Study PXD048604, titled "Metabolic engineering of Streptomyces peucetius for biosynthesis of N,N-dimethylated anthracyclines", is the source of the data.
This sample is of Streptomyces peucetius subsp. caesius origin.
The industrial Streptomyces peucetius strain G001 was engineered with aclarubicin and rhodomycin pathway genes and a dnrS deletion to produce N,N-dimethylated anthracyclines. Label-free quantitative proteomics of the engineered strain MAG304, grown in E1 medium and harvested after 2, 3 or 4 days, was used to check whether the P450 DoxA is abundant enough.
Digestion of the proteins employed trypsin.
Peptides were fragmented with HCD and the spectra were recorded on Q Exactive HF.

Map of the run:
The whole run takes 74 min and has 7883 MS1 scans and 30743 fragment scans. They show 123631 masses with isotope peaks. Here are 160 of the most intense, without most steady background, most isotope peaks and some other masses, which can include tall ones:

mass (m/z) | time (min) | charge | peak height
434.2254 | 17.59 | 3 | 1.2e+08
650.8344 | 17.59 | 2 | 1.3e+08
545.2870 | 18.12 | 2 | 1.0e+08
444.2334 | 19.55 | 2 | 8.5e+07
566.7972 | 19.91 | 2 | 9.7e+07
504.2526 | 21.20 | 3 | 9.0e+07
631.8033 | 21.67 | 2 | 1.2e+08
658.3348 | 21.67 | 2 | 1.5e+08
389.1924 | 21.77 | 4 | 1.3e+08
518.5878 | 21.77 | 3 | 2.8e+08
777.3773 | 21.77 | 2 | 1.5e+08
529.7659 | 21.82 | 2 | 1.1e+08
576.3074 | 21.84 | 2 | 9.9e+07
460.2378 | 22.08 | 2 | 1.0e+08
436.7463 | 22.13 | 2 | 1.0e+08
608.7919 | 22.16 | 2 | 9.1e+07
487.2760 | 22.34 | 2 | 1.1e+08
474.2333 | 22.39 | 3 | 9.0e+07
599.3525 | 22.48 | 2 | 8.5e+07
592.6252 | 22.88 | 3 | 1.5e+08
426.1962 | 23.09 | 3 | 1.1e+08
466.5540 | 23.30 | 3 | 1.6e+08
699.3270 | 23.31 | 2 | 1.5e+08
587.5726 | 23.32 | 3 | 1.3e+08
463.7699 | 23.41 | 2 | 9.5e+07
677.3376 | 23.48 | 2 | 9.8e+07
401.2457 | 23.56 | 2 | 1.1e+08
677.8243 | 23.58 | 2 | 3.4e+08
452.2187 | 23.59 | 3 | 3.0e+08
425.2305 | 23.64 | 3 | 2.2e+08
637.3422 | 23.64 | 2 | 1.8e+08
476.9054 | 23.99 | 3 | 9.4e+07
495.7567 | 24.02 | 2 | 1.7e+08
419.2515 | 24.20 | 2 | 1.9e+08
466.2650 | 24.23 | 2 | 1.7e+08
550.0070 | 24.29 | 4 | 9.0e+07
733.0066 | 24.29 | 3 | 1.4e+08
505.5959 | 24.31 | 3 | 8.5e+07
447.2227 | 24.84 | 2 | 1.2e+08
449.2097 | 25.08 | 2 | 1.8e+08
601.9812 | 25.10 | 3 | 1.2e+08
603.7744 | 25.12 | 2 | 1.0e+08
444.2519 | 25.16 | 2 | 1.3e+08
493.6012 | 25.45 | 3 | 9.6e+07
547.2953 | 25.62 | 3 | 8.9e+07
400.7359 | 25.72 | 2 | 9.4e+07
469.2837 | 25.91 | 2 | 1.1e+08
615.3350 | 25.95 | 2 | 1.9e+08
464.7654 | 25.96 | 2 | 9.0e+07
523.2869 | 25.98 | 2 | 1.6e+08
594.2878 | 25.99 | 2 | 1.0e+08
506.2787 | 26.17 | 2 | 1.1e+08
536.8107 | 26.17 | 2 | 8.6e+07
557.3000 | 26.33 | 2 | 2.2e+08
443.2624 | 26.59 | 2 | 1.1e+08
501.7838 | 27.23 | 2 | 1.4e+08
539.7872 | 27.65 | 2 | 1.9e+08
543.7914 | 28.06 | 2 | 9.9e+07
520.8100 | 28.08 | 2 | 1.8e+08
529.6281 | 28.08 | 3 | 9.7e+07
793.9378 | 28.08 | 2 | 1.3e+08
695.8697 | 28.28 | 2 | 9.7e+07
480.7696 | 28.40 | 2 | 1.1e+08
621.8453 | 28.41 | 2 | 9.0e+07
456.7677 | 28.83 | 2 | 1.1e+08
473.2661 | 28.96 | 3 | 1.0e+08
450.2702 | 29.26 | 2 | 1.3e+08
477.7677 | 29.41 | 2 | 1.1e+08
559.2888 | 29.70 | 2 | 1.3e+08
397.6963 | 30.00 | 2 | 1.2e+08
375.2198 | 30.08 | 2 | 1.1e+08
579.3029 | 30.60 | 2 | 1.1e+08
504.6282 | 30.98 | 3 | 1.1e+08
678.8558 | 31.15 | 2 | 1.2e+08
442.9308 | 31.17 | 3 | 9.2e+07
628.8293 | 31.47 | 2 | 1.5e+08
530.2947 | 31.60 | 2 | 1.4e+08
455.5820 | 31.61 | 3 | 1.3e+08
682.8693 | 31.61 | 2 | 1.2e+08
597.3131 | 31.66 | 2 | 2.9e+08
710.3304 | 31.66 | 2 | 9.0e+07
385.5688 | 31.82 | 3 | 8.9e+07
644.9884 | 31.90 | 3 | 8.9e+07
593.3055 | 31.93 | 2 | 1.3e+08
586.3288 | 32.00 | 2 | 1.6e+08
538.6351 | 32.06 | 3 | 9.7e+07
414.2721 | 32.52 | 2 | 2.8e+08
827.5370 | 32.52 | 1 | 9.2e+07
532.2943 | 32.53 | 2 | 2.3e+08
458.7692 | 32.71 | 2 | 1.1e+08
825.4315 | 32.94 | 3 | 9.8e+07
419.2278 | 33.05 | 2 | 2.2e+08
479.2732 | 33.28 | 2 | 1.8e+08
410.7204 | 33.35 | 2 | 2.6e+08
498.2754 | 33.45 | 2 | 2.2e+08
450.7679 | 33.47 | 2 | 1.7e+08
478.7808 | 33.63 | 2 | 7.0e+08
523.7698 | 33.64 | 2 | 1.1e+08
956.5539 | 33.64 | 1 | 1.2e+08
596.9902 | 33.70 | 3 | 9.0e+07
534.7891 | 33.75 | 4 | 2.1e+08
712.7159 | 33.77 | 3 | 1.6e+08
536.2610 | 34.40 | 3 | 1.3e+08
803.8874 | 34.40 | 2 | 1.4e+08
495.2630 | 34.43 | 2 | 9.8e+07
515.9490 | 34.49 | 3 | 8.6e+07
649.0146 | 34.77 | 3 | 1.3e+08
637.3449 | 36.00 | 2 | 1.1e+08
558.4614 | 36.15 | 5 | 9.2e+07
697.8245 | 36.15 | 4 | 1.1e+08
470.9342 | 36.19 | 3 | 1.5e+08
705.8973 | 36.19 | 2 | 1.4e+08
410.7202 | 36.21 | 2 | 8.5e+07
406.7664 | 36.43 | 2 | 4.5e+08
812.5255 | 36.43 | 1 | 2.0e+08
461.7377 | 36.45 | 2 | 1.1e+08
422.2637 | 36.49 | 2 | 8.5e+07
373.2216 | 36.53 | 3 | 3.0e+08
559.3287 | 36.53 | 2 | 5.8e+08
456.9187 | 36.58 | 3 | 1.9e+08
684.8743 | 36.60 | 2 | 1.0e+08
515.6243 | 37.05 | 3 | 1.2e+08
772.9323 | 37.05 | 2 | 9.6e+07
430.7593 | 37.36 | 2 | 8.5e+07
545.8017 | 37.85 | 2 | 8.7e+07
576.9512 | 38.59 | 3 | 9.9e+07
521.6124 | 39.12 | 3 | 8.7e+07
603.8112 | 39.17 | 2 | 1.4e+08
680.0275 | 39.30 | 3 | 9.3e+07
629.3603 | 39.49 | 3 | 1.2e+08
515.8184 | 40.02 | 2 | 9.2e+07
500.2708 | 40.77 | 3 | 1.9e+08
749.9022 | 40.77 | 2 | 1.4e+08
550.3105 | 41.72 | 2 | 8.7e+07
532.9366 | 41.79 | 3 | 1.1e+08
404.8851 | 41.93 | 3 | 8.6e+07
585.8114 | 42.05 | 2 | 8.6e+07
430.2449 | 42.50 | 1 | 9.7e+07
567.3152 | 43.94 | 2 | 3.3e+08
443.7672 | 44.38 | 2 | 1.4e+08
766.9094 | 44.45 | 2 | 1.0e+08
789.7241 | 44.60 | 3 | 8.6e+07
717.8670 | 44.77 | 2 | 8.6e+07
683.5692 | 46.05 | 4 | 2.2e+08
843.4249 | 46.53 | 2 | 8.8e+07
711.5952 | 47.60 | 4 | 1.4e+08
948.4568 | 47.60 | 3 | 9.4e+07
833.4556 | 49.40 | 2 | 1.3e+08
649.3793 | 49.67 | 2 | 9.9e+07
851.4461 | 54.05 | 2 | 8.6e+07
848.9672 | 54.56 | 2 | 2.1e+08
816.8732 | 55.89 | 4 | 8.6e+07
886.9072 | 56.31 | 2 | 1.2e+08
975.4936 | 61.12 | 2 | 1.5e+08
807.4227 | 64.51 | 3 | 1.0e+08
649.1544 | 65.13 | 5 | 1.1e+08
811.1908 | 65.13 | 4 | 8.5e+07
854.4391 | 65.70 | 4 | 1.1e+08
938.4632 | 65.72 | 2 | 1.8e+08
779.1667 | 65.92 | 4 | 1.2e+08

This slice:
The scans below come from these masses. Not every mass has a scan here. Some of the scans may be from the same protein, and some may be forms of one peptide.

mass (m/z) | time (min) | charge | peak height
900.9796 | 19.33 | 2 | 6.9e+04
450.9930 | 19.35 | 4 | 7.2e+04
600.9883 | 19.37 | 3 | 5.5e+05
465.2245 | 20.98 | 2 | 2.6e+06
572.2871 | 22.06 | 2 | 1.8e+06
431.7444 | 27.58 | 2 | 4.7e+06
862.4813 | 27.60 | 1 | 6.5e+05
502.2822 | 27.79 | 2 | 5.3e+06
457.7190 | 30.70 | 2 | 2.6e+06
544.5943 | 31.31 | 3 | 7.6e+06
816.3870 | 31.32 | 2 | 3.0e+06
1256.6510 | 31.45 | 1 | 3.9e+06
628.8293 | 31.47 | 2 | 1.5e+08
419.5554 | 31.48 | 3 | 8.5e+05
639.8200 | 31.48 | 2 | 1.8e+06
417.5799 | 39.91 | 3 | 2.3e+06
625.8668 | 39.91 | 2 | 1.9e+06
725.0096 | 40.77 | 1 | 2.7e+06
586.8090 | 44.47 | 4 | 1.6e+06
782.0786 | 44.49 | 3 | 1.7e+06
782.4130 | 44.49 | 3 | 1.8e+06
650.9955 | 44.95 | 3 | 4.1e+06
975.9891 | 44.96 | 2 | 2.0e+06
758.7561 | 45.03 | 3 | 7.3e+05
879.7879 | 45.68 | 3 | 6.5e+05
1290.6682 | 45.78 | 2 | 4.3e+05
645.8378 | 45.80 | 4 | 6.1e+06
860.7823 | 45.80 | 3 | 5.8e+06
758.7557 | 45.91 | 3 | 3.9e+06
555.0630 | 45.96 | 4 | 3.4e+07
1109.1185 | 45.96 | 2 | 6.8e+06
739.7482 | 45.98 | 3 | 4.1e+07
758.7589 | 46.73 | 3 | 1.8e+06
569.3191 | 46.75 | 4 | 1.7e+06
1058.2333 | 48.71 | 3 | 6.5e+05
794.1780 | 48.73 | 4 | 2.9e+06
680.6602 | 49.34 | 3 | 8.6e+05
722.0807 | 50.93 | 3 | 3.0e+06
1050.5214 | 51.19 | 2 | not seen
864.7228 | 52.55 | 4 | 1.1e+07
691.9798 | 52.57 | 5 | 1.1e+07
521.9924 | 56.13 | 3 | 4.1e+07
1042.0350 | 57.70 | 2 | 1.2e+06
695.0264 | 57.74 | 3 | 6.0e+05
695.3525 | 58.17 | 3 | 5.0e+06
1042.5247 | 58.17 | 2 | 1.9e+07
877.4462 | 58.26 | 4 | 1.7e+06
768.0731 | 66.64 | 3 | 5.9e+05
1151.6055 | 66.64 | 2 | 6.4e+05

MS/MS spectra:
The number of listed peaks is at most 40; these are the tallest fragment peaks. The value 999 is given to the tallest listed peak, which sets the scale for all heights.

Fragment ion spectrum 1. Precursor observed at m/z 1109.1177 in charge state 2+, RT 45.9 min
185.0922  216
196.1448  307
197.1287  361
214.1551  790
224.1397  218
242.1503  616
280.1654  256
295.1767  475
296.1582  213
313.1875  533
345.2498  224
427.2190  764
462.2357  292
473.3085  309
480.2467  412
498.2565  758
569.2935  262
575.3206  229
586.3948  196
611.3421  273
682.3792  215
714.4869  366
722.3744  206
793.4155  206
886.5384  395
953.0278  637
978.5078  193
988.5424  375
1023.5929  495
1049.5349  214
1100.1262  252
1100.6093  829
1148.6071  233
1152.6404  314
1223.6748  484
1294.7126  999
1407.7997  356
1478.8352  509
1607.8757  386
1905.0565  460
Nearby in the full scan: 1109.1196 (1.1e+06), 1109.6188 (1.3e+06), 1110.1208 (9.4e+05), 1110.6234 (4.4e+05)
Matches: {"QIAPSLEAIAAEHGDKIQVVK": "99%"}
Fragment ions:
185.09  int(PS)
214.16  a2
224.14  b2-18
242.15  b2
295.18  b3-18
296.16  b3-17
313.19  b3
345.25  y3
427.22  int(PSLE)
473.31  y4
480.25  b5-17
498.26  int(PSLEA)
586.39  y5
611.34  int(PSLEAI)
714.49  y6
722.37  b7-17
793.42  b8-17
886.54  y8
953.03  y18(2+)
988.54  y19(2+)
1023.59  y9
1100.61  precursor-17(2+)
1152.64  y10
1223.67  y11
1294.71  y12
1407.80  y13
1478.84  y14
1607.88  y15
1905.06  y18

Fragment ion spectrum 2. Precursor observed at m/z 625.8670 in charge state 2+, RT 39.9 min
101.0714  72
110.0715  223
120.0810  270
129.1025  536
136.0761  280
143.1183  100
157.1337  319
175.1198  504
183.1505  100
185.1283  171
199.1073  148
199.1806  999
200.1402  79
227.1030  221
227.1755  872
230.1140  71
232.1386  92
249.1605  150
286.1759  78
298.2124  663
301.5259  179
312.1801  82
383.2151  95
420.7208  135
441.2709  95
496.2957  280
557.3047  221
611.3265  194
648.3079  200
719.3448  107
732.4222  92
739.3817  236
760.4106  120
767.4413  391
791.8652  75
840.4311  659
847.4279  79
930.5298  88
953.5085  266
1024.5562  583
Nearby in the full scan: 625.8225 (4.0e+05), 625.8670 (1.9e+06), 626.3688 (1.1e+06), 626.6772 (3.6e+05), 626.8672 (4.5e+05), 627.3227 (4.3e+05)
Matches: {"LIAITQDLAHR": "99%"}
Fragment ions:
101.07  Imm-Q
110.07  Imm-H
157.13  int(IA-28)
175.12  y1
185.13  int(IA)
199.18  a2
227.18  b2
230.11  int(TQ)
286.18  int(AIT)
298.21  b3
312.18  y2
383.22  y3
420.72  y7(2+)
496.30  y4
611.33  y5
739.38  y6
840.43  y7
953.51  y8
1024.56  y9

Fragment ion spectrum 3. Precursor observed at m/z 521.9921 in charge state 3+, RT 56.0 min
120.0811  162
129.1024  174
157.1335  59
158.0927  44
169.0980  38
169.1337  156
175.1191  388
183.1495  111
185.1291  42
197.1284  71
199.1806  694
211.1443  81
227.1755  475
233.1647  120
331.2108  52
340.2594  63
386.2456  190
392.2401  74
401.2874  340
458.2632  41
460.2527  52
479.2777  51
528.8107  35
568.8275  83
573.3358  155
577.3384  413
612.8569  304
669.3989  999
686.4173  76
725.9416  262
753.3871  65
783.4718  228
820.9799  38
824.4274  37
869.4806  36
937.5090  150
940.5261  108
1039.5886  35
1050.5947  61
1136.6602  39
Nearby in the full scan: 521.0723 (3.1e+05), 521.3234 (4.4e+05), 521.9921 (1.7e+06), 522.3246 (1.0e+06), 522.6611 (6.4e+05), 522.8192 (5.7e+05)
Matches: none found
Several fragments fit a peptide of similar m/z: FLPLIEGVR [z=2] - y1 175.12, y3 331.21, y4 460.25, y5 573.34, y6 686.42, y7 783.47

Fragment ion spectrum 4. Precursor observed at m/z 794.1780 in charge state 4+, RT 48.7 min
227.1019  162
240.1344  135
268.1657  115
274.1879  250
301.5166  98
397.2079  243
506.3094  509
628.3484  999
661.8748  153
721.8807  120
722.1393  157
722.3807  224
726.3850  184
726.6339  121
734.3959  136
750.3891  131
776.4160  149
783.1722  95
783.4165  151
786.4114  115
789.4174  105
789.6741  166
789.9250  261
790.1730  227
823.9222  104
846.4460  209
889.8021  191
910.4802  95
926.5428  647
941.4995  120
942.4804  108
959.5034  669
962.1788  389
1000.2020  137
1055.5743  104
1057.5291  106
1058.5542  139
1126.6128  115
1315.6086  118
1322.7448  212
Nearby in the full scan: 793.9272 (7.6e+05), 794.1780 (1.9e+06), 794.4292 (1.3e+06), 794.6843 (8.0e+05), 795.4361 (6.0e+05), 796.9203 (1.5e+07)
Matches: {"SALPTTSREWHLVARPN(+0.98)GVPRPQDFALR as its M+1 isotope": "60%"}
Fragment ions:
506.31  y4
628.35  y11(2+)
734.40  y13(2+)
776.42  b21(3+)
789.42  precursor-18(4+)
789.67  precursor-17(4+)
789.93  precursor-17(4+) 13C
790.17  precursor-17(4+) 13C2
846.45  y7
889.80  b24(3+)
959.50  b17(2+)
1000.20  b27(3+)

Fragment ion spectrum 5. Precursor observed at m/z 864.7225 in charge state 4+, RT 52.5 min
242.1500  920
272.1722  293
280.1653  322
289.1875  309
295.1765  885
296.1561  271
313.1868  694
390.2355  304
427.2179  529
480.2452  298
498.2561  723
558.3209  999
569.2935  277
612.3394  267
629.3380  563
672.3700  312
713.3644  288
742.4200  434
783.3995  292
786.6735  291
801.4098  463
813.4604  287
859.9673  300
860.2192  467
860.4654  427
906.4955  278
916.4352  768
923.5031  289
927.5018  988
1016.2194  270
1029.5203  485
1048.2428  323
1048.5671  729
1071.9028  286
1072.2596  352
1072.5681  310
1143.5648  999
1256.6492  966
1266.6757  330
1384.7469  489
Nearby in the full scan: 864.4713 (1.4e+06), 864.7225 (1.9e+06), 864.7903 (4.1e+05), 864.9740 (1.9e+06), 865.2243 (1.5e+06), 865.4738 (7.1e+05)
Matches: {"QIAPSLEAIAAEHGDKIQVVKLNIDENPATAAK as its M+1 isotope": "90%"}
Fragment ions:
242.15  b2
289.19  y3
295.18  b3-18
313.19  b3
390.24  y4
427.22  int(PSLE)
480.25  b5-17
498.26  int(PSLEA)
558.32  y6
672.37  y7
783.40  y8-18
801.41  y8
859.97  precursor-18(4+)
860.22  precursor-17(4+)
860.47  precursor-17(4+) 13C
906.50  b9-17
916.44  y9
1029.52  y10
1048.57  b11-17
1071.90  y31(3+)
1143.56  y11
1256.65  y12
1266.68  y24(2+)
1384.75  y13

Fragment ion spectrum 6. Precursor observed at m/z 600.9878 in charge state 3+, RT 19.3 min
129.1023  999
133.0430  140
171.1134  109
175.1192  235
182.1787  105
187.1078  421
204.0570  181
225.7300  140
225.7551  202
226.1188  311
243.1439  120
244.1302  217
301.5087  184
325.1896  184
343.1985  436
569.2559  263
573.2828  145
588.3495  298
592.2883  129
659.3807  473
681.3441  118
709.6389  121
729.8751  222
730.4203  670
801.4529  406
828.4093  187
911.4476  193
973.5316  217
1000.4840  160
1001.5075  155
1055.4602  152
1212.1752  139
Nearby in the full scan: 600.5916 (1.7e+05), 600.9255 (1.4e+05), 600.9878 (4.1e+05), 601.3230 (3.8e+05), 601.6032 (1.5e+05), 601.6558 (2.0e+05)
Matches: {"KDVPTTGETAAAAAQNKK": "90%"}
Fragment ions:
129.10  y1-18
226.12  b2-18
243.14  int(NK)
244.13  b2
325.19  b3-18
343.20  b3
588.35  y5
659.38  y6
681.34  y14(2+)
729.88  y15(2+)
730.42  y7
801.45  y8
828.41  b8
911.45  b9-18
973.53  y10
1000.48  b10

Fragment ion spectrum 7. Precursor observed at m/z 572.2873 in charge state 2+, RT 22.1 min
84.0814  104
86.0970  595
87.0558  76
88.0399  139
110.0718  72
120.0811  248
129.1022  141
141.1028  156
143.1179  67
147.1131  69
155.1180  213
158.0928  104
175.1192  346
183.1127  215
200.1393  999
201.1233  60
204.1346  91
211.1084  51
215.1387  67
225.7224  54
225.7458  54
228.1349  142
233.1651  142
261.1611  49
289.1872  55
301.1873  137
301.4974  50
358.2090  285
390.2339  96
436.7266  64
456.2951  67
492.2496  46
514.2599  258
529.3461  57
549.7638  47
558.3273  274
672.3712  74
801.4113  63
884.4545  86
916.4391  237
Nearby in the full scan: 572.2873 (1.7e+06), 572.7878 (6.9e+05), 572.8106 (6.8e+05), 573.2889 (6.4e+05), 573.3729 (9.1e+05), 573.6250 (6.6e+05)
Matches: {"NIDENPATAAK": "99%"}
Fragment ions:
84.08  Imm-K-17
86.10  Imm-L/I
87.06  a1
88.04  Imm-D
129.10  y1-18
147.11  y1
200.14  a2
201.12  y2-17
211.11  b2-17
228.13  b2
289.19  y3
390.23  y4
558.33  y6
672.37  y7
801.41  y8
916.44  y9

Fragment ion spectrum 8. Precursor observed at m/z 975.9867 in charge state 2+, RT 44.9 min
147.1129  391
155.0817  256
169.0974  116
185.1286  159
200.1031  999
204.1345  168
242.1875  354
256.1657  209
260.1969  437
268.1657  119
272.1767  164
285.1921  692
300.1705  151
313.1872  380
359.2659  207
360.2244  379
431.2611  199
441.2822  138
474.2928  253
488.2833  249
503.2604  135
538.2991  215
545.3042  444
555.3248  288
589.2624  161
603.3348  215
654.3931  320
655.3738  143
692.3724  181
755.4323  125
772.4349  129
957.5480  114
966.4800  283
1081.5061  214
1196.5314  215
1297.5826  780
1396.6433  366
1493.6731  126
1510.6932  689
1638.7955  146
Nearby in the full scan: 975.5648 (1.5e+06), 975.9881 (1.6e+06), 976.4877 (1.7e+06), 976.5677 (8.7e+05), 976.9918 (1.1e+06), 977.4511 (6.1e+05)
Matches: {"AGALKNVTDDSFEEDVLK": "99%"}
Fragment ions:
147.11  y1
185.13  int(AL)
200.10  b3
242.19  y2-18
260.20  y2
285.19  a4
313.19  b4
359.27  y3
441.28  b5
474.29  y4
538.30  b6-17
555.32  b6
603.33  y5
654.39  b7
966.48  y8
1081.51  y9
1196.53  y10
1297.58  y11
1396.64  y12
1493.67  y13-17
1510.69  y13
1638.80  y14

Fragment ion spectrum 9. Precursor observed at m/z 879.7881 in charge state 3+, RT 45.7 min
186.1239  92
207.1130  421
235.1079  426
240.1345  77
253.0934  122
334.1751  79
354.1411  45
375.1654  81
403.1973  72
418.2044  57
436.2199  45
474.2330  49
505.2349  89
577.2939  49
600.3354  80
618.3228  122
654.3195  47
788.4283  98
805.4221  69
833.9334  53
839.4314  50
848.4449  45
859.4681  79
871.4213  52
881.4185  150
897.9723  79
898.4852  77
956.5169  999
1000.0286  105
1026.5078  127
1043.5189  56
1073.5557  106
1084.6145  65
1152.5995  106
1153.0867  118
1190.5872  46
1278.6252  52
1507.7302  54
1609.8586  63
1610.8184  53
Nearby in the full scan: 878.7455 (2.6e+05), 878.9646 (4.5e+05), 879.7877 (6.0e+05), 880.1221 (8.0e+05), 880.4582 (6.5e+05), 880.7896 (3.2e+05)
Matches: {"AYVSAFGFKGPD(+57.02)QQKPAGILSGGER": "35%", "AYVSAFGFK(+57.02)GPDQQKPAGILSGGER": "25%", "AYVSAFGFKGPDQQK(+57.02)PAGILSGGER": "10%"}
Fragment ions, assuming the first:
186.12  int(KG)
207.11  a2
235.11  b2
334.18  b3
403.20  b4-18
418.20  y4
474.23  b5-18
505.23  y5
618.32  y6
654.32  int(PD(+57.02)QQK)
788.43  y8
805.42  y15(2+)
833.93  y16(2+)
859.47  y9
897.97  y17(2+)
956.52  y10
1000.03  y19(2+)
1073.56  y20(2+)
1084.61  y11
1152.60  y22(2+)
1609.86  y15

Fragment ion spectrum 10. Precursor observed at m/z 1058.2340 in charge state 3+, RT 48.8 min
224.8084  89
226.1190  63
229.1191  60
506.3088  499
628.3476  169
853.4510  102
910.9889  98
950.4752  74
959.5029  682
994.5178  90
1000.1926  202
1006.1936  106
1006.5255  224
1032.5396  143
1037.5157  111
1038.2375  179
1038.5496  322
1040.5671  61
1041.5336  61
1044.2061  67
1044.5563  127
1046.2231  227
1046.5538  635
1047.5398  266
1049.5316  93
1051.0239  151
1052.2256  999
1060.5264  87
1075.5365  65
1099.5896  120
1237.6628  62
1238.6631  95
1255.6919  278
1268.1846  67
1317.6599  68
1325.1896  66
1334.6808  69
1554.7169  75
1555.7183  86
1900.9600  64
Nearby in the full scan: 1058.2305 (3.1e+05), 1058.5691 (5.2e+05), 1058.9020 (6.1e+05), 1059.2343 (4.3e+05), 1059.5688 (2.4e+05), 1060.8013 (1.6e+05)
Matches: {"SALPTTSREWHLVARPN(+0.98)GVPRPQDFALR": "60%"}
Fragment ions:
226.12  int(PQ)
506.31  y4
628.35  y11(2+)
853.45  b15(2+)
959.50  b17(2+)
1052.23  precursor-18(3+)
1099.59  y9
1237.66  y11-18
1238.66  y11-17
1255.69  y11
1268.18  b23-17(2+)
1325.19  b24-18(2+)
1900.96  b17-17

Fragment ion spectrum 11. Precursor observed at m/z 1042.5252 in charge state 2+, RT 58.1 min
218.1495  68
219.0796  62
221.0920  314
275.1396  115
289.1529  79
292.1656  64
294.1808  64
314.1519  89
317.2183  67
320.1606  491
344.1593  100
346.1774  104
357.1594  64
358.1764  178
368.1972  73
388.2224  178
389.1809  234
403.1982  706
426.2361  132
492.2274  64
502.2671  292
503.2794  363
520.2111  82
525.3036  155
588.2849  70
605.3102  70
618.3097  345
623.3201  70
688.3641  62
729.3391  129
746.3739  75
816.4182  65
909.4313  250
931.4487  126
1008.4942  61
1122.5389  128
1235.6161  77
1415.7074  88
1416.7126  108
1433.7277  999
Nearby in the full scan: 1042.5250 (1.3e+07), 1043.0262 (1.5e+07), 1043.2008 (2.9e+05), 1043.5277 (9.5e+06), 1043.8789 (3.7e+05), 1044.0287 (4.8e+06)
Matches: {"YGVMSIPTLNVYQN(+0.98)GEVAK": "99%"}
Fragment ions:
218.15  y2
219.08  int(MS)
221.09  b2
292.17  a3
317.22  y3
320.16  b3
426.24  int(PTLN)
503.28  y5
525.30  int(PTLNV)
618.31  y6
688.36  int(PTLNVY)
729.34  y7-17
746.37  y7
909.43  y8
1008.49  y9
1122.54  y10
1235.62  y11
1415.71  y13-18
1416.71  y13-17
1433.73  y13

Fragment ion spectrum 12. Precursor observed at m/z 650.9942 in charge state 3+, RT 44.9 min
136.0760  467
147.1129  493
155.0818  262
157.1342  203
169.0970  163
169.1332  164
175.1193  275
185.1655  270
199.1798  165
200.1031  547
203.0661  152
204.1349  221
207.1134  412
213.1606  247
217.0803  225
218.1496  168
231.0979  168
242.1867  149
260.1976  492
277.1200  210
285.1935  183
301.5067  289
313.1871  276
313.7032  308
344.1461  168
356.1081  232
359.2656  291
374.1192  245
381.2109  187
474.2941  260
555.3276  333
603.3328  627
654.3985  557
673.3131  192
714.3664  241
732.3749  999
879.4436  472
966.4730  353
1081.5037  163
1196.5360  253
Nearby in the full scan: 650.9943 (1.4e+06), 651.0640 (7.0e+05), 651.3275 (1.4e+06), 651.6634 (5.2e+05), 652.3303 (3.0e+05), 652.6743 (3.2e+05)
The same neutral mass as scan 8, at another charge and at about the same time. The peaks in common include that scan's y1, y2, y3, y4, y5, y8, y9 and y10.
Matches: {"AGALKNVTDDSFEEDVLK": "99%"}
Fragment ions:
147.11  y1
185.17  int(VL-28)
200.10  b3
203.07  int(DS)
213.16  int(VL)
217.08  int(TD)
242.19  y2-18
260.20  y2
277.12  int(FE)
285.19  a4
313.19  b4
344.15  int(EDV)
356.11  int(EED-18)
359.27  y3
374.12  int(EED)
474.29  y4
555.33  b6
603.33  y5
654.40  b7
714.37  y6-18
732.37  y6
879.44  y7
966.47  y8
1081.50  y9
1196.54  y10

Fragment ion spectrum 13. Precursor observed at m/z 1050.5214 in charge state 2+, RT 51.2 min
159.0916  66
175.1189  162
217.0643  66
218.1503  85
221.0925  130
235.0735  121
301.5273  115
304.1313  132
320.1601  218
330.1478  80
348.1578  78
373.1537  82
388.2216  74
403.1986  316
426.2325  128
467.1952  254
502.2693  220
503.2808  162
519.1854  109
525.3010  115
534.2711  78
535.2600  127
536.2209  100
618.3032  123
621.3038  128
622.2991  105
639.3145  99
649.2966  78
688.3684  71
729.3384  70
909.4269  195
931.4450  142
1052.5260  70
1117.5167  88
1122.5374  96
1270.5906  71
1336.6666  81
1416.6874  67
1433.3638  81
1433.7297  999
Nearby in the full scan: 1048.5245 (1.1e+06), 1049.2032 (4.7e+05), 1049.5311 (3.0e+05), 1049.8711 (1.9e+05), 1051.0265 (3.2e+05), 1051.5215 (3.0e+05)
Relative to scan 11, this peptide measures about 15.99 Da heavier. Shared peaks include that scan's b2, b3, y2, y5, y6, y8, y10 and y13.
Matches: {"YGVM(+15.99)SIPTLNVYQN(+0.98)GEVAK": "99%"}
Fragment ions:
217.06  int(M(+15.99)S-18)
218.15  y2
221.09  b2
235.07  int(M(+15.99)S)
304.13  int(GVM(+15.99))
320.16  b3
330.15  int(M(+15.99)SI-18)
348.16  int(M(+15.99)SI)
403.20  b4-64
426.23  int(PTLN)
467.20  b4
503.28  y5
525.30  int(PTLNV)
536.22  b5-18
618.30  y6
649.30  b6-18
688.37  int(PTLNVY)
729.34  y7-17
909.43  y8
1122.54  y10
1336.67  y12
1416.69  y13-17
1433.73  y13

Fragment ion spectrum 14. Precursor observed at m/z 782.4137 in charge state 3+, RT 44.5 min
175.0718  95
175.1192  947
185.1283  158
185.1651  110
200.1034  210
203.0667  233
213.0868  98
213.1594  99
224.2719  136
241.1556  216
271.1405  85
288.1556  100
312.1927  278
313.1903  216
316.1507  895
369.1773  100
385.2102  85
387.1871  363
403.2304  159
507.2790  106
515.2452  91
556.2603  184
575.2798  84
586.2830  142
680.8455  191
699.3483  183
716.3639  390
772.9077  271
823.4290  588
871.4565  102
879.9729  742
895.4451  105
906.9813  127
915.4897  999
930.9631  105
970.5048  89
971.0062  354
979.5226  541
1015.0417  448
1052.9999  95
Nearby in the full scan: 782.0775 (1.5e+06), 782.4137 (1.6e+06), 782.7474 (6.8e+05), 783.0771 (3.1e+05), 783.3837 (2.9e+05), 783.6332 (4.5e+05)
Matches: {"SDLAQALTIAGKQERETELDR as its M+1 isotope": "99%"}
Fragment ions:
175.07  a2
175.12  y1
185.13  int(LA)
200.10  int(AQ)
203.07  b2
271.14  int(AQA)
288.16  a3
313.19  int(LAQ)
316.15  b3
369.18  b4-18
387.19  b4
403.23  y3
515.25  b5
586.28  b6
680.85  y11(2+)
716.36  y12(2+)
772.91  y13(2+)
823.43  y14(2+)
871.46  y15-17(2+)
879.97  y15(2+)
906.98  b17(2+)
915.49  y16(2+)
971.01  y17-17(2+)
979.52  y17(2+)
1015.04  y18(2+)

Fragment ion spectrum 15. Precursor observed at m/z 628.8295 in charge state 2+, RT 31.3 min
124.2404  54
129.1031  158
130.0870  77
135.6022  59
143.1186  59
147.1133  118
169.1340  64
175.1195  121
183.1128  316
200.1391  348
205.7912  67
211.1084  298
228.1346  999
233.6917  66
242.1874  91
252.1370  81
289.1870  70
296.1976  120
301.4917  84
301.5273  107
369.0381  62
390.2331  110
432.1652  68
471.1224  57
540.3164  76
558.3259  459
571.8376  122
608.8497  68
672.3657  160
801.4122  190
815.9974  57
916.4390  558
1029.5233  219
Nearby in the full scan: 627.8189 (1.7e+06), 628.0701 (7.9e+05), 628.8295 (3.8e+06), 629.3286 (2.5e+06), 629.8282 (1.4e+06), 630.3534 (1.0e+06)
Compared with scan 7, the neutral mass is about 113.08 Da heavier. The peaks in common include scan 7's y1, y3, y4, y6, y7, y8 and y9.
Matches: {"LNIDENPATAAK": "99%"}
Fragment ions:
129.10  y1-18
130.09  y1-17
147.11  y1
200.14  a2
211.11  b2-17
228.13  b2
289.19  y3
390.23  y4
540.32  y6-18
558.33  y6
672.37  y7
801.41  y8
916.44  y9
1029.52  y10

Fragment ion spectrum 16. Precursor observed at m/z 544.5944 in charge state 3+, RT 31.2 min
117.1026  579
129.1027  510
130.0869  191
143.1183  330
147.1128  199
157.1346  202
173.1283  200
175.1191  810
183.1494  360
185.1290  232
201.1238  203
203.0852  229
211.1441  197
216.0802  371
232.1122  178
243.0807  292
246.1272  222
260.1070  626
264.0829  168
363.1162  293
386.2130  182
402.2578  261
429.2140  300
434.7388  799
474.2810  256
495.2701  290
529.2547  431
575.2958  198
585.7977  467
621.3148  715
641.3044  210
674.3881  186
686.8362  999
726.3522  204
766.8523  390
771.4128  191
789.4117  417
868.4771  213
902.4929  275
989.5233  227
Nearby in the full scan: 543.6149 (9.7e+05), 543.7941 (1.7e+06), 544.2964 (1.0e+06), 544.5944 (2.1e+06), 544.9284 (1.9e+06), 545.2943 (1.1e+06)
Matches: {"VC(+57.02)MAIAENPEDARR": "99%"}
Fragment ions:
175.12  y1
232.11  a2
260.11  b2
363.12  int(C(+57.02)MA)
402.26  y3
429.21  y7(2+)
529.25  y9(2+)
585.80  y10(2+)
621.31  y11(2+)
686.84  y12(2+)
726.35  y6-17
766.85  y13(2+)

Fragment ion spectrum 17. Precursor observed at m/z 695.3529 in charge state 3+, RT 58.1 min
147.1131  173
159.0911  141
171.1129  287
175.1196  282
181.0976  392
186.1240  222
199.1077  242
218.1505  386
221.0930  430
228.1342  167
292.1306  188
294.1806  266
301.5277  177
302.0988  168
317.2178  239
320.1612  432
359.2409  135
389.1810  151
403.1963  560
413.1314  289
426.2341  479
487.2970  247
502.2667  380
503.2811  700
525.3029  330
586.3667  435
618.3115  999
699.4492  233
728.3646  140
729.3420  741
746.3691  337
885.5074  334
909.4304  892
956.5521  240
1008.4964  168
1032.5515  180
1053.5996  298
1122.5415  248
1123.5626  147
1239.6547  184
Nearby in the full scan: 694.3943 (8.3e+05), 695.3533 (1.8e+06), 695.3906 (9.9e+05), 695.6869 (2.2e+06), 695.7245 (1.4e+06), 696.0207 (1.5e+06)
Same neutral mass as scan 11, at another charge and at about the same time. Shared peaks include that scan's y2, y3, y5, y6, y7, y8, y9 and y10.
Matches: {"YGVMSIPTLNVYQN(+0.98)GEVAK": "99%"}
Fragment ions:
147.11  y1
171.11  int(VA)
181.10  int(PT-18)
199.11  int(PT)
218.15  y2
221.09  b2
228.13  int(LN)
292.13  int(YQ)
302.10  int(N(+0.98)GE)
317.22  y3
320.16  b3
426.23  int(PTLN)
503.28  y5
525.30  int(PTLNV)
618.31  y6
728.36  y7-18
729.34  y7-17
746.37  y7
909.43  y8
1008.50  y9
1122.54  y10

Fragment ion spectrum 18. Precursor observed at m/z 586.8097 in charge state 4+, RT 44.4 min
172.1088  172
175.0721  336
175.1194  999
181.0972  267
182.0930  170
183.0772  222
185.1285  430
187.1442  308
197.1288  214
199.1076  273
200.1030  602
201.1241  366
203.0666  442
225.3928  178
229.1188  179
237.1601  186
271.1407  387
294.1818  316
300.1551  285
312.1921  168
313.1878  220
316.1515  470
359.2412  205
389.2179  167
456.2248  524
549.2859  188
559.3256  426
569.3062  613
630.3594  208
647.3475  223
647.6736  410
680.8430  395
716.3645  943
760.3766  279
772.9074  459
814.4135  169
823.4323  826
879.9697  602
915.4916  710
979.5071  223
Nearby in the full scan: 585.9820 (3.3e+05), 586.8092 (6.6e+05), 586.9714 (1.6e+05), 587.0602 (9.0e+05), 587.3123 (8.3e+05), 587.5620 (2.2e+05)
Matches: {"SDLAQALTIAGKQERETELDR": "99%"}
Fragment ions:
172.11  int(AQ-28)
175.07  a2
175.12  y1
185.13  int(LA)
200.10  int(AQ)
201.12  int(DL-28)
203.07  b2
229.12  int(DL)
271.14  int(AQA)
300.16  int(DLA)
313.19  int(LAQ)
316.15  b3
549.29  y14(3+)
680.84  y11(2+)
716.36  y12(2+)
772.91  y13(2+)
823.43  y14(2+)
879.97  y15(2+)
915.49  y16(2+)

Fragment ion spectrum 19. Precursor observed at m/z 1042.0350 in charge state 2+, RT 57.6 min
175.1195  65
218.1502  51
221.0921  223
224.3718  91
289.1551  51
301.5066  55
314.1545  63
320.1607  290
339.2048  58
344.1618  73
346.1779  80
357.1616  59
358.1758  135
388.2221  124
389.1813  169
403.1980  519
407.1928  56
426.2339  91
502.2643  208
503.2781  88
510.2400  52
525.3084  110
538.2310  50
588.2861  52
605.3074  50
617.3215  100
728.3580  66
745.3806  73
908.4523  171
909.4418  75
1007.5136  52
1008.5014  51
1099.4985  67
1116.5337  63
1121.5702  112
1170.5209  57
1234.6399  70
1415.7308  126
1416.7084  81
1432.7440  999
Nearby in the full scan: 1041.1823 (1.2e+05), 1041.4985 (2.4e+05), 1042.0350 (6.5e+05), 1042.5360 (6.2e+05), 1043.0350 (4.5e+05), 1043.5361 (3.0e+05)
Relative to scan 11, this peptide measures about 0.98 Da lighter. Recurring here: scan 11's b2, b3, y2 and y5. Shifted by that mass: scan 11's y6 to 617.32, y7 to 745.38, y8 to 908.45, y9 to 1007.51, y10 to 1121.57.
Matches: {"YGVMSIPTLNVYQNGEVAK": "90%", "YGVSMIPTLNVYQNGEVAK": "10%"}
Fragment ions, assuming the first:
218.15  y2
221.09  b2
320.16  b3
426.23  int(PTLN)
503.28  y5
510.24  a5
538.23  b5
617.32  y6
728.36  y7-17
745.38  y7
908.45  y8
1007.51  y9
1121.57  y10
1234.64  y11
1415.73  y13-17
1432.74  y13

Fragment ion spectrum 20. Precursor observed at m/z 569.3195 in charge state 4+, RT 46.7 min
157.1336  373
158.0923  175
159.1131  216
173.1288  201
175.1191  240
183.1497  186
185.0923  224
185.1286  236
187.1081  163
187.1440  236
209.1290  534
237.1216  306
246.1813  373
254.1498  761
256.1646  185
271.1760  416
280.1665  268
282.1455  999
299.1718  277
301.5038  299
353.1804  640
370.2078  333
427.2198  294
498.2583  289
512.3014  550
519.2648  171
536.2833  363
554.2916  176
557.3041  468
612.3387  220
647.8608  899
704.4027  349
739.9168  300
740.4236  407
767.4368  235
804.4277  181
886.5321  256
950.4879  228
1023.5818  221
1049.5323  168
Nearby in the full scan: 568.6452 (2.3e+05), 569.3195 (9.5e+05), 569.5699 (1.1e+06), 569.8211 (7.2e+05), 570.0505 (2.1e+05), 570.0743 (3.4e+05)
Compared with scan 1, the neutral mass is about 57.03 Da heavier. Recurring here: scan 1's y8 and y9. Moved by the same mass: that scan's b2 to 299.17, b3 to 370.21.
Matches: {"(+57.02)-QIAPSLEAIAAEHGDKIQVVK": "65%"}
Fragment ions:
157.13  int(IA-28)
158.09  a1
173.13  y3(2+)
185.09  int(PS)
185.13  int(IA)
246.18  y2
256.16  int(AIA)
271.18  a2
282.15  b2-17
299.17  b2
353.18  b3-17
370.21  b3
427.22  int(PSLE)
498.26  int(PSLEA)
512.30  y9(2+)
536.28  b5-18
554.29  b5
612.34  y11(2+)
647.86  y12(2+)
704.40  y13(2+)
739.92  y14(2+)
740.42  y14(2+) 13C
804.43  y15(2+)
886.53  y8
1023.58  y9

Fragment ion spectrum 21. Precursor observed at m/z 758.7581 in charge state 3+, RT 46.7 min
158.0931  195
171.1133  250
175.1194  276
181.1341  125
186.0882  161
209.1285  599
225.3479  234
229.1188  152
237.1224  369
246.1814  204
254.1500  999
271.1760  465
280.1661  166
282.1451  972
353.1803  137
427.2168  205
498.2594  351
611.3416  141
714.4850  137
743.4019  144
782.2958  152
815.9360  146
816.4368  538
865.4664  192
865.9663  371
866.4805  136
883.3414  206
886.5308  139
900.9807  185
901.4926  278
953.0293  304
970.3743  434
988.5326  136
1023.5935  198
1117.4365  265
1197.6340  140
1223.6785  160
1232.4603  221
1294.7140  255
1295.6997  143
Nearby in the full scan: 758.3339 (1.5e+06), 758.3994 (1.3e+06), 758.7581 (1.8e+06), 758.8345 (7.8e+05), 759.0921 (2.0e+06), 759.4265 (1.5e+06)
Against scan 1, the neutral mass is about 57.03 Da heavier. The peaks in common include that scan's y6, y8, y9, y11, y12, y18(2+) and y19(2+).
Matches: {"(+57.02)-QIAPSLEAIAAEHGDKIQVVK": "70%"}
Fragment ions:
158.09  a1
186.09  b1
246.18  y2
271.18  a2
282.15  b2-17
353.18  b3-17
427.22  int(PSLE)
498.26  int(PSLEA)
611.34  int(PSLEAI)
714.49  y6
886.53  y8
901.49  b17(2+)
953.03  y18(2+)
988.53  y19(2+)
1023.59  y9
1223.68  y11
1294.71  y12

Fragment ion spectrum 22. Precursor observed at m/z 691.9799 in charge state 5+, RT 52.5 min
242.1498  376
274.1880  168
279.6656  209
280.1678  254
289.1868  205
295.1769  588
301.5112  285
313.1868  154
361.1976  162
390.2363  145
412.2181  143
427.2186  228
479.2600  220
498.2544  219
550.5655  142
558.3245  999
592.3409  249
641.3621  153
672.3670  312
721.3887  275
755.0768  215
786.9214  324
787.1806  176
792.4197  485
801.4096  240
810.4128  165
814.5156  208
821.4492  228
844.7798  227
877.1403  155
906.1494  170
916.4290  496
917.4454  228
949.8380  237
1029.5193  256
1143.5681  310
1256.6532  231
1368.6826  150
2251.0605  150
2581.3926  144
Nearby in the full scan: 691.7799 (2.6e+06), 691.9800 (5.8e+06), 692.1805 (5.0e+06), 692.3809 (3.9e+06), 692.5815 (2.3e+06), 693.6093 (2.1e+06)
Matches: {"QIAPSLEAIAAEHGDKIQVVKLNIDENPATAAK as its M+1 isotope": "90%"}
Fragment ions:
242.15  b2
279.67  y6(2+)
280.17  y6(2+) 13C
289.19  y3
295.18  b3-18
313.19  b3
390.24  y4
412.22  int(PATAA)
427.22  int(PSLE)
479.26  b5-18
498.25  int(PSLEA)
558.32  y6
592.34  b6-18
672.37  y7
721.39  b7-18
792.42  b8-18
801.41  y8
844.78  y24(3+)
916.43  y9
1029.52  y10
1143.57  y11
1256.65  y12

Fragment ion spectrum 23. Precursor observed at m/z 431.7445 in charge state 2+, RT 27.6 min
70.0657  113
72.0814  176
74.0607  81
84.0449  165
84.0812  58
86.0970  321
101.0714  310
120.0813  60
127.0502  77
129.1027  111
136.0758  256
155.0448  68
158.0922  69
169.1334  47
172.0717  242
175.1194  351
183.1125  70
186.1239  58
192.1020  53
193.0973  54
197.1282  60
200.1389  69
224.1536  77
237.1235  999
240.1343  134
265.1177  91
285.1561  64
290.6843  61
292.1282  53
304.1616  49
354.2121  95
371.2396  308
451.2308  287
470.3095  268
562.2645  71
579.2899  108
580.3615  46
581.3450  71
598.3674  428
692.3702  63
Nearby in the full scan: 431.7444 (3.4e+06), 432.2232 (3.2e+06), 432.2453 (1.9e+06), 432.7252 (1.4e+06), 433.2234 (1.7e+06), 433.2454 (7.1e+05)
Matches: {"TYQVPVR": "98%"}
Fragment ions:
70.07  Imm-P
72.08  Imm-V
74.06  a1
84.04  Imm-Q-17
101.07  Imm-Q
136.08  Imm-Y
158.09  y1-17
169.13  int(VP-28)
175.12  y1
197.13  int(VP)
237.12  a2
265.12  b2
292.13  int(YQ)
354.21  y3-17
371.24  y3
470.31  y4
581.35  y5-17
598.37  y5
Looks chimeric with: GNLQFER [z=2] - b2 172.07, b3 285.16, y2 304.16, y3 451.23, y4 579.29, y5 692.37

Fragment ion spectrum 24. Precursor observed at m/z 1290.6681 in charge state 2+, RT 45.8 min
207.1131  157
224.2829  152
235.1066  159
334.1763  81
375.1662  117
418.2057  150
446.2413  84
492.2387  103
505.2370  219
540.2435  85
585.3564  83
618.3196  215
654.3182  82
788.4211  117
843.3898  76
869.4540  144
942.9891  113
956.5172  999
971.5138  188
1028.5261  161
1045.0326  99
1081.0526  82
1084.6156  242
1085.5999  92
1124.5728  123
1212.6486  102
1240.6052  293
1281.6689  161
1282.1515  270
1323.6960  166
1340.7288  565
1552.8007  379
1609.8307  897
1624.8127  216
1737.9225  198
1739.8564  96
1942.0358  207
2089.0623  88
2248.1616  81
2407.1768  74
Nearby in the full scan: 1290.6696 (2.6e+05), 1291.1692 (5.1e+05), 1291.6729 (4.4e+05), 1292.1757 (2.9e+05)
Matches: {"AYVSAFGFKGPDQQKPAGILSGGER": "99%"}
Fragment ions:
207.11  a2
235.11  b2
334.18  b3
418.21  y4
492.24  b5
505.24  y5
618.32  y6
788.42  y8
843.39  b8
869.45  y17(2+)
942.99  y18(2+)
956.52  y10
971.51  b9
1028.53  b10
1045.03  y20(2+)
1084.62  y11
1212.65  y12
1240.61  b12
1281.67  precursor-18(2+)
1282.15  precursor-17(2+)
1323.70  y13-17
1340.73  y13
1552.80  y15
1609.83  y16
1624.81  b15
1737.92  y17
1942.04  y19
2089.06  y20

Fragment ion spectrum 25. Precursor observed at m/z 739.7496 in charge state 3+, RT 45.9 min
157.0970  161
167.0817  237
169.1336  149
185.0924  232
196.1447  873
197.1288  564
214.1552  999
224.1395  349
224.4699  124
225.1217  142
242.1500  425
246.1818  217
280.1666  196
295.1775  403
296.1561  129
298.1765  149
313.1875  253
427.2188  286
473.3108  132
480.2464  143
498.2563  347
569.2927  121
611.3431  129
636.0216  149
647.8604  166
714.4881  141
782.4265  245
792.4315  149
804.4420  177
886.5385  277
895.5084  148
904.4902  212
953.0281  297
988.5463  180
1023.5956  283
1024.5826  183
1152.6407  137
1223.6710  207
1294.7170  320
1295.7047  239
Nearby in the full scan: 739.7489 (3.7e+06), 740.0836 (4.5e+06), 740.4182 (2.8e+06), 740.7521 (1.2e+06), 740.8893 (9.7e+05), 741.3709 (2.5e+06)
The same neutral mass as scan 1, at another charge and at about the same time. Recurring here: that scan's y6, y8, y9, y10, y11, y12, y18(2+) and y19(2+).
Matches: {"QIAPSLEAIAAEHGDKIQVVK": "99%"}
Fragment ions:
157.10  int(PS-28)
167.08  int(PS-18)
185.09  int(PS)
214.16  a2
224.14  b2-18
225.12  b2-17
242.15  b2
246.18  y2
280.17  int(PSL-18)
295.18  b3-18
298.18  int(PSL)
313.19  b3
427.22  int(PSLE)
473.31  y4
480.25  b5-17
498.26  int(PSLEA)
611.34  int(PSLEAI)
647.86  y12(2+)
714.49  y6
792.43  b8-18
804.44  y15(2+)
886.54  y8
953.03  y18(2+)
988.55  y19(2+)
1023.60  y9
1152.64  y10
1223.67  y11
1294.72  y12

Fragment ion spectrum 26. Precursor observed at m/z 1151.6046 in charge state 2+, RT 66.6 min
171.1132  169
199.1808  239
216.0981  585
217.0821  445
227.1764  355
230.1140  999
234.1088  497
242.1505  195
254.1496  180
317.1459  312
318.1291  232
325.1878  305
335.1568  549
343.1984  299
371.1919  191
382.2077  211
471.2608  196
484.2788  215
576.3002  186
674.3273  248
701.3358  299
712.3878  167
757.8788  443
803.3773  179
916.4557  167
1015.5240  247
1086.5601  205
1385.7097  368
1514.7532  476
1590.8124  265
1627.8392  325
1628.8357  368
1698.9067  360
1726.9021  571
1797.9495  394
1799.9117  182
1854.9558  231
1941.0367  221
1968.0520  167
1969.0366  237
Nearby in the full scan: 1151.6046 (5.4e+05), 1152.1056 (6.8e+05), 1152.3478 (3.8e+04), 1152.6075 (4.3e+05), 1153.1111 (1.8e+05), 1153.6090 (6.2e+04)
Matches: {"ILAGELDPYRAADELVAGLTQS": "99%"}
Fragment ions:
171.11  int(VA)
199.18  a2
216.10  y2-18
217.08  y2-17
227.18  b2
230.11  int(TQ)
234.11  y2
242.15  int(LAG)
317.15  y3-18
318.13  y3-17
325.19  int(LTQ-18)
335.16  y3
343.20  int(LTQ)
371.19  int(LAGE)
484.28  b5
576.30  y6
674.33  int(PYRAAD)
712.39  b7
757.88  b14(2+)
1385.71  b13
1514.75  b14
1590.81  y15
1627.84  b15
1628.84  b15 13C
1698.91  a16
1726.90  b16
1797.95  b17
1854.96  b18
1968.05  b19

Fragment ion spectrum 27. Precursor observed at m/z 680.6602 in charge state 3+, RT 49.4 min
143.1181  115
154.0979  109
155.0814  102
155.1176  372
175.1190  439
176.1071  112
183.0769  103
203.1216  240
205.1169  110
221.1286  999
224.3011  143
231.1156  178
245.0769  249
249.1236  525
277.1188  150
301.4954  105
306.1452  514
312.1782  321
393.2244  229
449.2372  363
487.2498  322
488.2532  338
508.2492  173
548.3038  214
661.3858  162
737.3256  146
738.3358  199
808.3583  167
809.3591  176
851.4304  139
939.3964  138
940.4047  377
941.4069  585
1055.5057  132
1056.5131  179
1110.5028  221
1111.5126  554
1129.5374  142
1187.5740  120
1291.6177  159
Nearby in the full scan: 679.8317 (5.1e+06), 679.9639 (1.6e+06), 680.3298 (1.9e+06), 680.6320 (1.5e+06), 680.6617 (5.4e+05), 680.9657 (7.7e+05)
Matches: {"IAYSGEQPVEHAYSWFR": "45%"}
Fragment ions:
175.12  y1
1056.51  b10-18
1291.62  y10
Looks chimeric with: TFGIMANDDAFR [z=2] - b2 249.12, b3 306.15, y3 393.22, y4 508.25, y6 737.33, y7 808.36, y8 939.40

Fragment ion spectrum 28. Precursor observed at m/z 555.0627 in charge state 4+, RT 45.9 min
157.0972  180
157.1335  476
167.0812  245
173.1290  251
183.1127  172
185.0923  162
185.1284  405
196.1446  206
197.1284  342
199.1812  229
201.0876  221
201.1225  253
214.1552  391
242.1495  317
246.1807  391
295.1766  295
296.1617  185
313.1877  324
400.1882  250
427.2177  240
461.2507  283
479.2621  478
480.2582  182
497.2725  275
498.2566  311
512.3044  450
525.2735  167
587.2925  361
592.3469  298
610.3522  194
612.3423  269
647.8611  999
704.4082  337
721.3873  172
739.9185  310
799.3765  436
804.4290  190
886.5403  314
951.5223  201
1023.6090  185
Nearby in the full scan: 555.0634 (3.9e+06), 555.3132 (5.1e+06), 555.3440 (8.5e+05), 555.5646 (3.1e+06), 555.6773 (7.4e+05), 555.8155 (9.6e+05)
The same neutral mass as scan 1, at another charge and at about the same time. Recurring here: that scan's b2, b3, y8 and y9.
Matches: {"QIAPSLEAIAAEHGDKIQVVK": "99%"}
Fragment ions:
157.10  int(PS-28)
157.13  int(IA-28)
167.08  int(PS-18)
173.13  y3(2+)
183.11  int(SL-18)
185.09  int(PS)
185.13  int(IA)
201.09  int(EA)
201.12  int(SL)
214.16  a2
242.15  b2
246.18  y2
295.18  b3-18
296.16  b3-17
313.19  b3
427.22  int(PSLE)
479.26  b5-18
497.27  b5
498.26  int(PSLEA)
512.30  y9(2+)
592.35  b6-18
610.35  b6
612.34  y11(2+)
647.86  y12(2+)
704.41  y13(2+)
721.39  b7-18
739.92  y14(2+)
804.43  y15(2+)
886.54  y8
1023.61  y9

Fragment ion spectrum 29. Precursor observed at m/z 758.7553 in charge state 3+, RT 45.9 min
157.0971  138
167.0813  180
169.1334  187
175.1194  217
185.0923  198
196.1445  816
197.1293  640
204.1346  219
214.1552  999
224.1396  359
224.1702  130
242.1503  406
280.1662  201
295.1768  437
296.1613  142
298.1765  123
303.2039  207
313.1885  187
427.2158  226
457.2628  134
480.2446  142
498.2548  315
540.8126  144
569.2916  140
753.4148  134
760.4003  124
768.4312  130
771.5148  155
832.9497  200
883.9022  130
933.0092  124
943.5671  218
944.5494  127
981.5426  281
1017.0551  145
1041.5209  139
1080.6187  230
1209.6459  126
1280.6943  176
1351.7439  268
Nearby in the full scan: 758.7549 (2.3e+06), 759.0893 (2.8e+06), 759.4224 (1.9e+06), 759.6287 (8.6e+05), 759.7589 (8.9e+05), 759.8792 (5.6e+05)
Matches: unknown

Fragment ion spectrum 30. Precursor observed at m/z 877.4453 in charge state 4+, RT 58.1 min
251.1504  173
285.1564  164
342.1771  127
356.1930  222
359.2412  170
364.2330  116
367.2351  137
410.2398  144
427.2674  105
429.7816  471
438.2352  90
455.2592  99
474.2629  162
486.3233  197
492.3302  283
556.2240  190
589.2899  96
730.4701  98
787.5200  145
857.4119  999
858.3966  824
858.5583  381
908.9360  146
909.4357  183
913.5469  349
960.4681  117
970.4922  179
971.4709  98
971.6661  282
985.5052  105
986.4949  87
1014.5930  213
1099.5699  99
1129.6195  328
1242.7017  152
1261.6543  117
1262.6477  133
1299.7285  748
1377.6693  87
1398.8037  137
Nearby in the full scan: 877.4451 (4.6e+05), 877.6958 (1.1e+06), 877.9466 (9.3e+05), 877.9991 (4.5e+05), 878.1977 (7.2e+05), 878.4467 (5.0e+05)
Matches: unknown
Several fragments fit a peptide of similar m/z: IGNAVGLDTPASAVSLLR [z=2] - b3 285.16, b4 356.19, b5 455.26, y9 913.55, y10 1014.59, y11 1129.62, y12 1242.70, y13 1299.73, y14 1398.80

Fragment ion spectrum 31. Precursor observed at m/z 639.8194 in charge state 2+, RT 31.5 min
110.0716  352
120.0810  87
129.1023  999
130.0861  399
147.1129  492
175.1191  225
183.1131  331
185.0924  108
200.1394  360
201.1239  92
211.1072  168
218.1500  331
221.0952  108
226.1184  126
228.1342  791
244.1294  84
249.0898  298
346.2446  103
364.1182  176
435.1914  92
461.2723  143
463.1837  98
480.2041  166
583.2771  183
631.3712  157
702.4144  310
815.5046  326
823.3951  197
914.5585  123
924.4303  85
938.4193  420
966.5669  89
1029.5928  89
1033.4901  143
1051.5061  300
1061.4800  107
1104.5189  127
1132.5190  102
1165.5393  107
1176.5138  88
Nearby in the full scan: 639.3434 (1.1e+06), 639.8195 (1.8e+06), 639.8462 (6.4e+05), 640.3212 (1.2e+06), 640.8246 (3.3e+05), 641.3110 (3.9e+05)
Relative to scan 15, this peptide measures about 21.98 Da heavier. Recurring here: scan 15's b2 and y1. Shifted by that mass: that scan's y8 to 823.40, y9 to 938.42, y10 to 1051.51.
Matches: {"LNIDENPATAAK, carrying a sodium ion in place of a proton (+21.982 Da) at an undetermined site": "90%"}
Fragment ions:
129.10  y1-18
130.09  y1-17
147.11  y1
200.14  a2
201.12  y2-17
211.11  b2-17
218.15  y2
226.12  int(ATA-18)
228.13  b2
244.13  int(ATA)
461.27  y5
583.28  y11(2+)
823.40  y8
938.42  y9
1033.49  y10-18
1051.51  y10
1061.48  b10
1132.52  b11
1165.54  y11

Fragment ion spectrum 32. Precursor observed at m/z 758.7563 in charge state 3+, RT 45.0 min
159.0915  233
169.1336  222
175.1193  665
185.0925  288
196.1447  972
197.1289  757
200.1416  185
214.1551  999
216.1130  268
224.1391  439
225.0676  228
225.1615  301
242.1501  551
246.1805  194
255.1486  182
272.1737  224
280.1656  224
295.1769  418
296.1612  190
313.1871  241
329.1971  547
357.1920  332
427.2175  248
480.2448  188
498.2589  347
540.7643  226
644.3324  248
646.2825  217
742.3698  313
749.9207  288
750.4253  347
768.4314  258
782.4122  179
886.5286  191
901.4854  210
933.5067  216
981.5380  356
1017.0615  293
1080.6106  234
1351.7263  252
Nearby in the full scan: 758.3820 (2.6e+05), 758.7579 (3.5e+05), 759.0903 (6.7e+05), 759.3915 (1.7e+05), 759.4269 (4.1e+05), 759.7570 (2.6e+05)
Matches: {"QIAPSLEAIAAEH(+57.02)GDKIQVVK": "30%", "QIAPSLEAIAAEHGDK(+57.02)IQVVK": "5%"}
Fragment ions, assuming the first:
214.16  a2
224.14  b2-18
242.15  b2
246.18  y2
295.18  b3-18
296.16  b3-17
313.19  b3
427.22  int(PSLE)
480.24  b5-17
498.26  int(PSLEA)
768.43  y14(2+)
886.53  y8
901.49  b17(2+)
981.54  y18(2+)
1017.06  y19(2+)
1080.61  y9
1351.73  y12

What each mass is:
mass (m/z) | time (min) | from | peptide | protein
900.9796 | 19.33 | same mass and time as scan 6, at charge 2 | KDVPTTGETAAAAAQNKK | -
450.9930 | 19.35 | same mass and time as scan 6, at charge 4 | KDVPTTGETAAAAAQNKK | -
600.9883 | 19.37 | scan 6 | KDVPTTGETAAAAAQNKK | -
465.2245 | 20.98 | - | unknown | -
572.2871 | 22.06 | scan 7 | NIDENPATAAK | trxA
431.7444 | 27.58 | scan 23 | TYQVPVR | -
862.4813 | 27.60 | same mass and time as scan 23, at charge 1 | TYQVPVR | -
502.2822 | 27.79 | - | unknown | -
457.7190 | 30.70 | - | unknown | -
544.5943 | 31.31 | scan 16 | VC(+57.02)MAIAENPEDARR | -
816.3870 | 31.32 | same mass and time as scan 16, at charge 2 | VC(+57.02)MAIAENPEDARR | -
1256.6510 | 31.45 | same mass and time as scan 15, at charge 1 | LNIDENPATAAK | trxA
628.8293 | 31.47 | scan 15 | LNIDENPATAAK | trxA
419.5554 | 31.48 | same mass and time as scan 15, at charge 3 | LNIDENPATAAK | trxA
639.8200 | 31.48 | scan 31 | LNIDENPATAAK and a sodium ion in place of a proton (+21.982 Da), position not fixed by the fragments | trxA
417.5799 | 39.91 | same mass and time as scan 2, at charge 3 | LIAITQDLAHR | -
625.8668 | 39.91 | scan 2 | LIAITQDLAHR | -
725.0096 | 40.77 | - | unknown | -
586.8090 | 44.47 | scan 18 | SDLAQALTIAGKQERETELDR | -
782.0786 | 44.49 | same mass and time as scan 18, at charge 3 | SDLAQALTIAGKQERETELDR | -
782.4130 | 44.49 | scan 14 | SDLAQALTIAGKQERETELDR as its M+1 isotope | -
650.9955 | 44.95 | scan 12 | AGALKNVTDDSFEEDVLK | trxA
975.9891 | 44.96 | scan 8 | AGALKNVTDDSFEEDVLK | trxA
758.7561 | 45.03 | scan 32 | QIAPSLEAIAAEH(+57.02)GDKIQVVK (only a guess) | trxA, if the peptide is right
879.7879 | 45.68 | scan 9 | AYVSAFGFKGPD(+57.02)QQKPAGILSGGER (only a guess) | -
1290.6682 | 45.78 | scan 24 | AYVSAFGFKGPDQQKPAGILSGGER | -
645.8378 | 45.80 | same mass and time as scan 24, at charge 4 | AYVSAFGFKGPDQQKPAGILSGGER | -
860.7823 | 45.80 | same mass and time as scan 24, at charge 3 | AYVSAFGFKGPDQQKPAGILSGGER | -
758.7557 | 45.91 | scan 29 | unknown | -
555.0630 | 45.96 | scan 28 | QIAPSLEAIAAEHGDKIQVVK | trxA
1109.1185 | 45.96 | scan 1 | QIAPSLEAIAAEHGDKIQVVK | trxA
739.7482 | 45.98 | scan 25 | QIAPSLEAIAAEHGDKIQVVK | trxA
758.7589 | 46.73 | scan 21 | (+57.02)-QIAPSLEAIAAEHGDKIQVVK (uncertain) | trxA, if the peptide is right
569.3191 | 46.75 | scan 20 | (+57.02)-QIAPSLEAIAAEHGDKIQVVK (uncertain) | trxA, if the peptide is right
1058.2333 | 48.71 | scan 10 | SALPTTSREWHLVARPN(+0.98)GVPRPQDFALR (uncertain) | -
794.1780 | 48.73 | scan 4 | SALPTTSREWHLVARPN(+0.98)GVPRPQDFALR as its M+1 isotope (uncertain) | -
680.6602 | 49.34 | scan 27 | IAYSGEQPVEHAYSWFR (only a guess) | -
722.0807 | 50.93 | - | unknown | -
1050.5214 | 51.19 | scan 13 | YGVM(+15.99)SIPTLNVYQN(+0.98)GEVAK | trxA
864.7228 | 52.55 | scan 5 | QIAPSLEAIAAEHGDKIQVVKLNIDENPATAAK as its M+1 isotope | trxA
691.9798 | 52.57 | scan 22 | QIAPSLEAIAAEHGDKIQVVKLNIDENPATAAK as its M+1 isotope | trxA
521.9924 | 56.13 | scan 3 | unknown | -
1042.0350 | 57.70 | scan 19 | YGVMSIPTLNVYQNGEVAK | trxA
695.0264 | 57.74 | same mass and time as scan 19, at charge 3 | YGVMSIPTLNVYQNGEVAK | trxA
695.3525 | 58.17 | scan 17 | YGVMSIPTLNVYQN(+0.98)GEVAK | trxA
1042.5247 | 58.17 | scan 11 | YGVMSIPTLNVYQN(+0.98)GEVAK | trxA
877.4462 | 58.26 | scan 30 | unknown | -
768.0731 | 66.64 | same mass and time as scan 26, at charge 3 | ILAGELDPYRAADELVAGLTQS | -
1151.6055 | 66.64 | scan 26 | ILAGELDPYRAADELVAGLTQS | -

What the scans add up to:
- Scans 1, 5, 7, 8, 11, 12, 13, 15, 17, 19, 22, 25, 28 and 31: 6 peptides of Thioredoxin (trxA, A0ABY6I993). These scans cover residues 2-19 and 38-89 of its 110 residues. Scans 20, 21 and 32 may belong here too.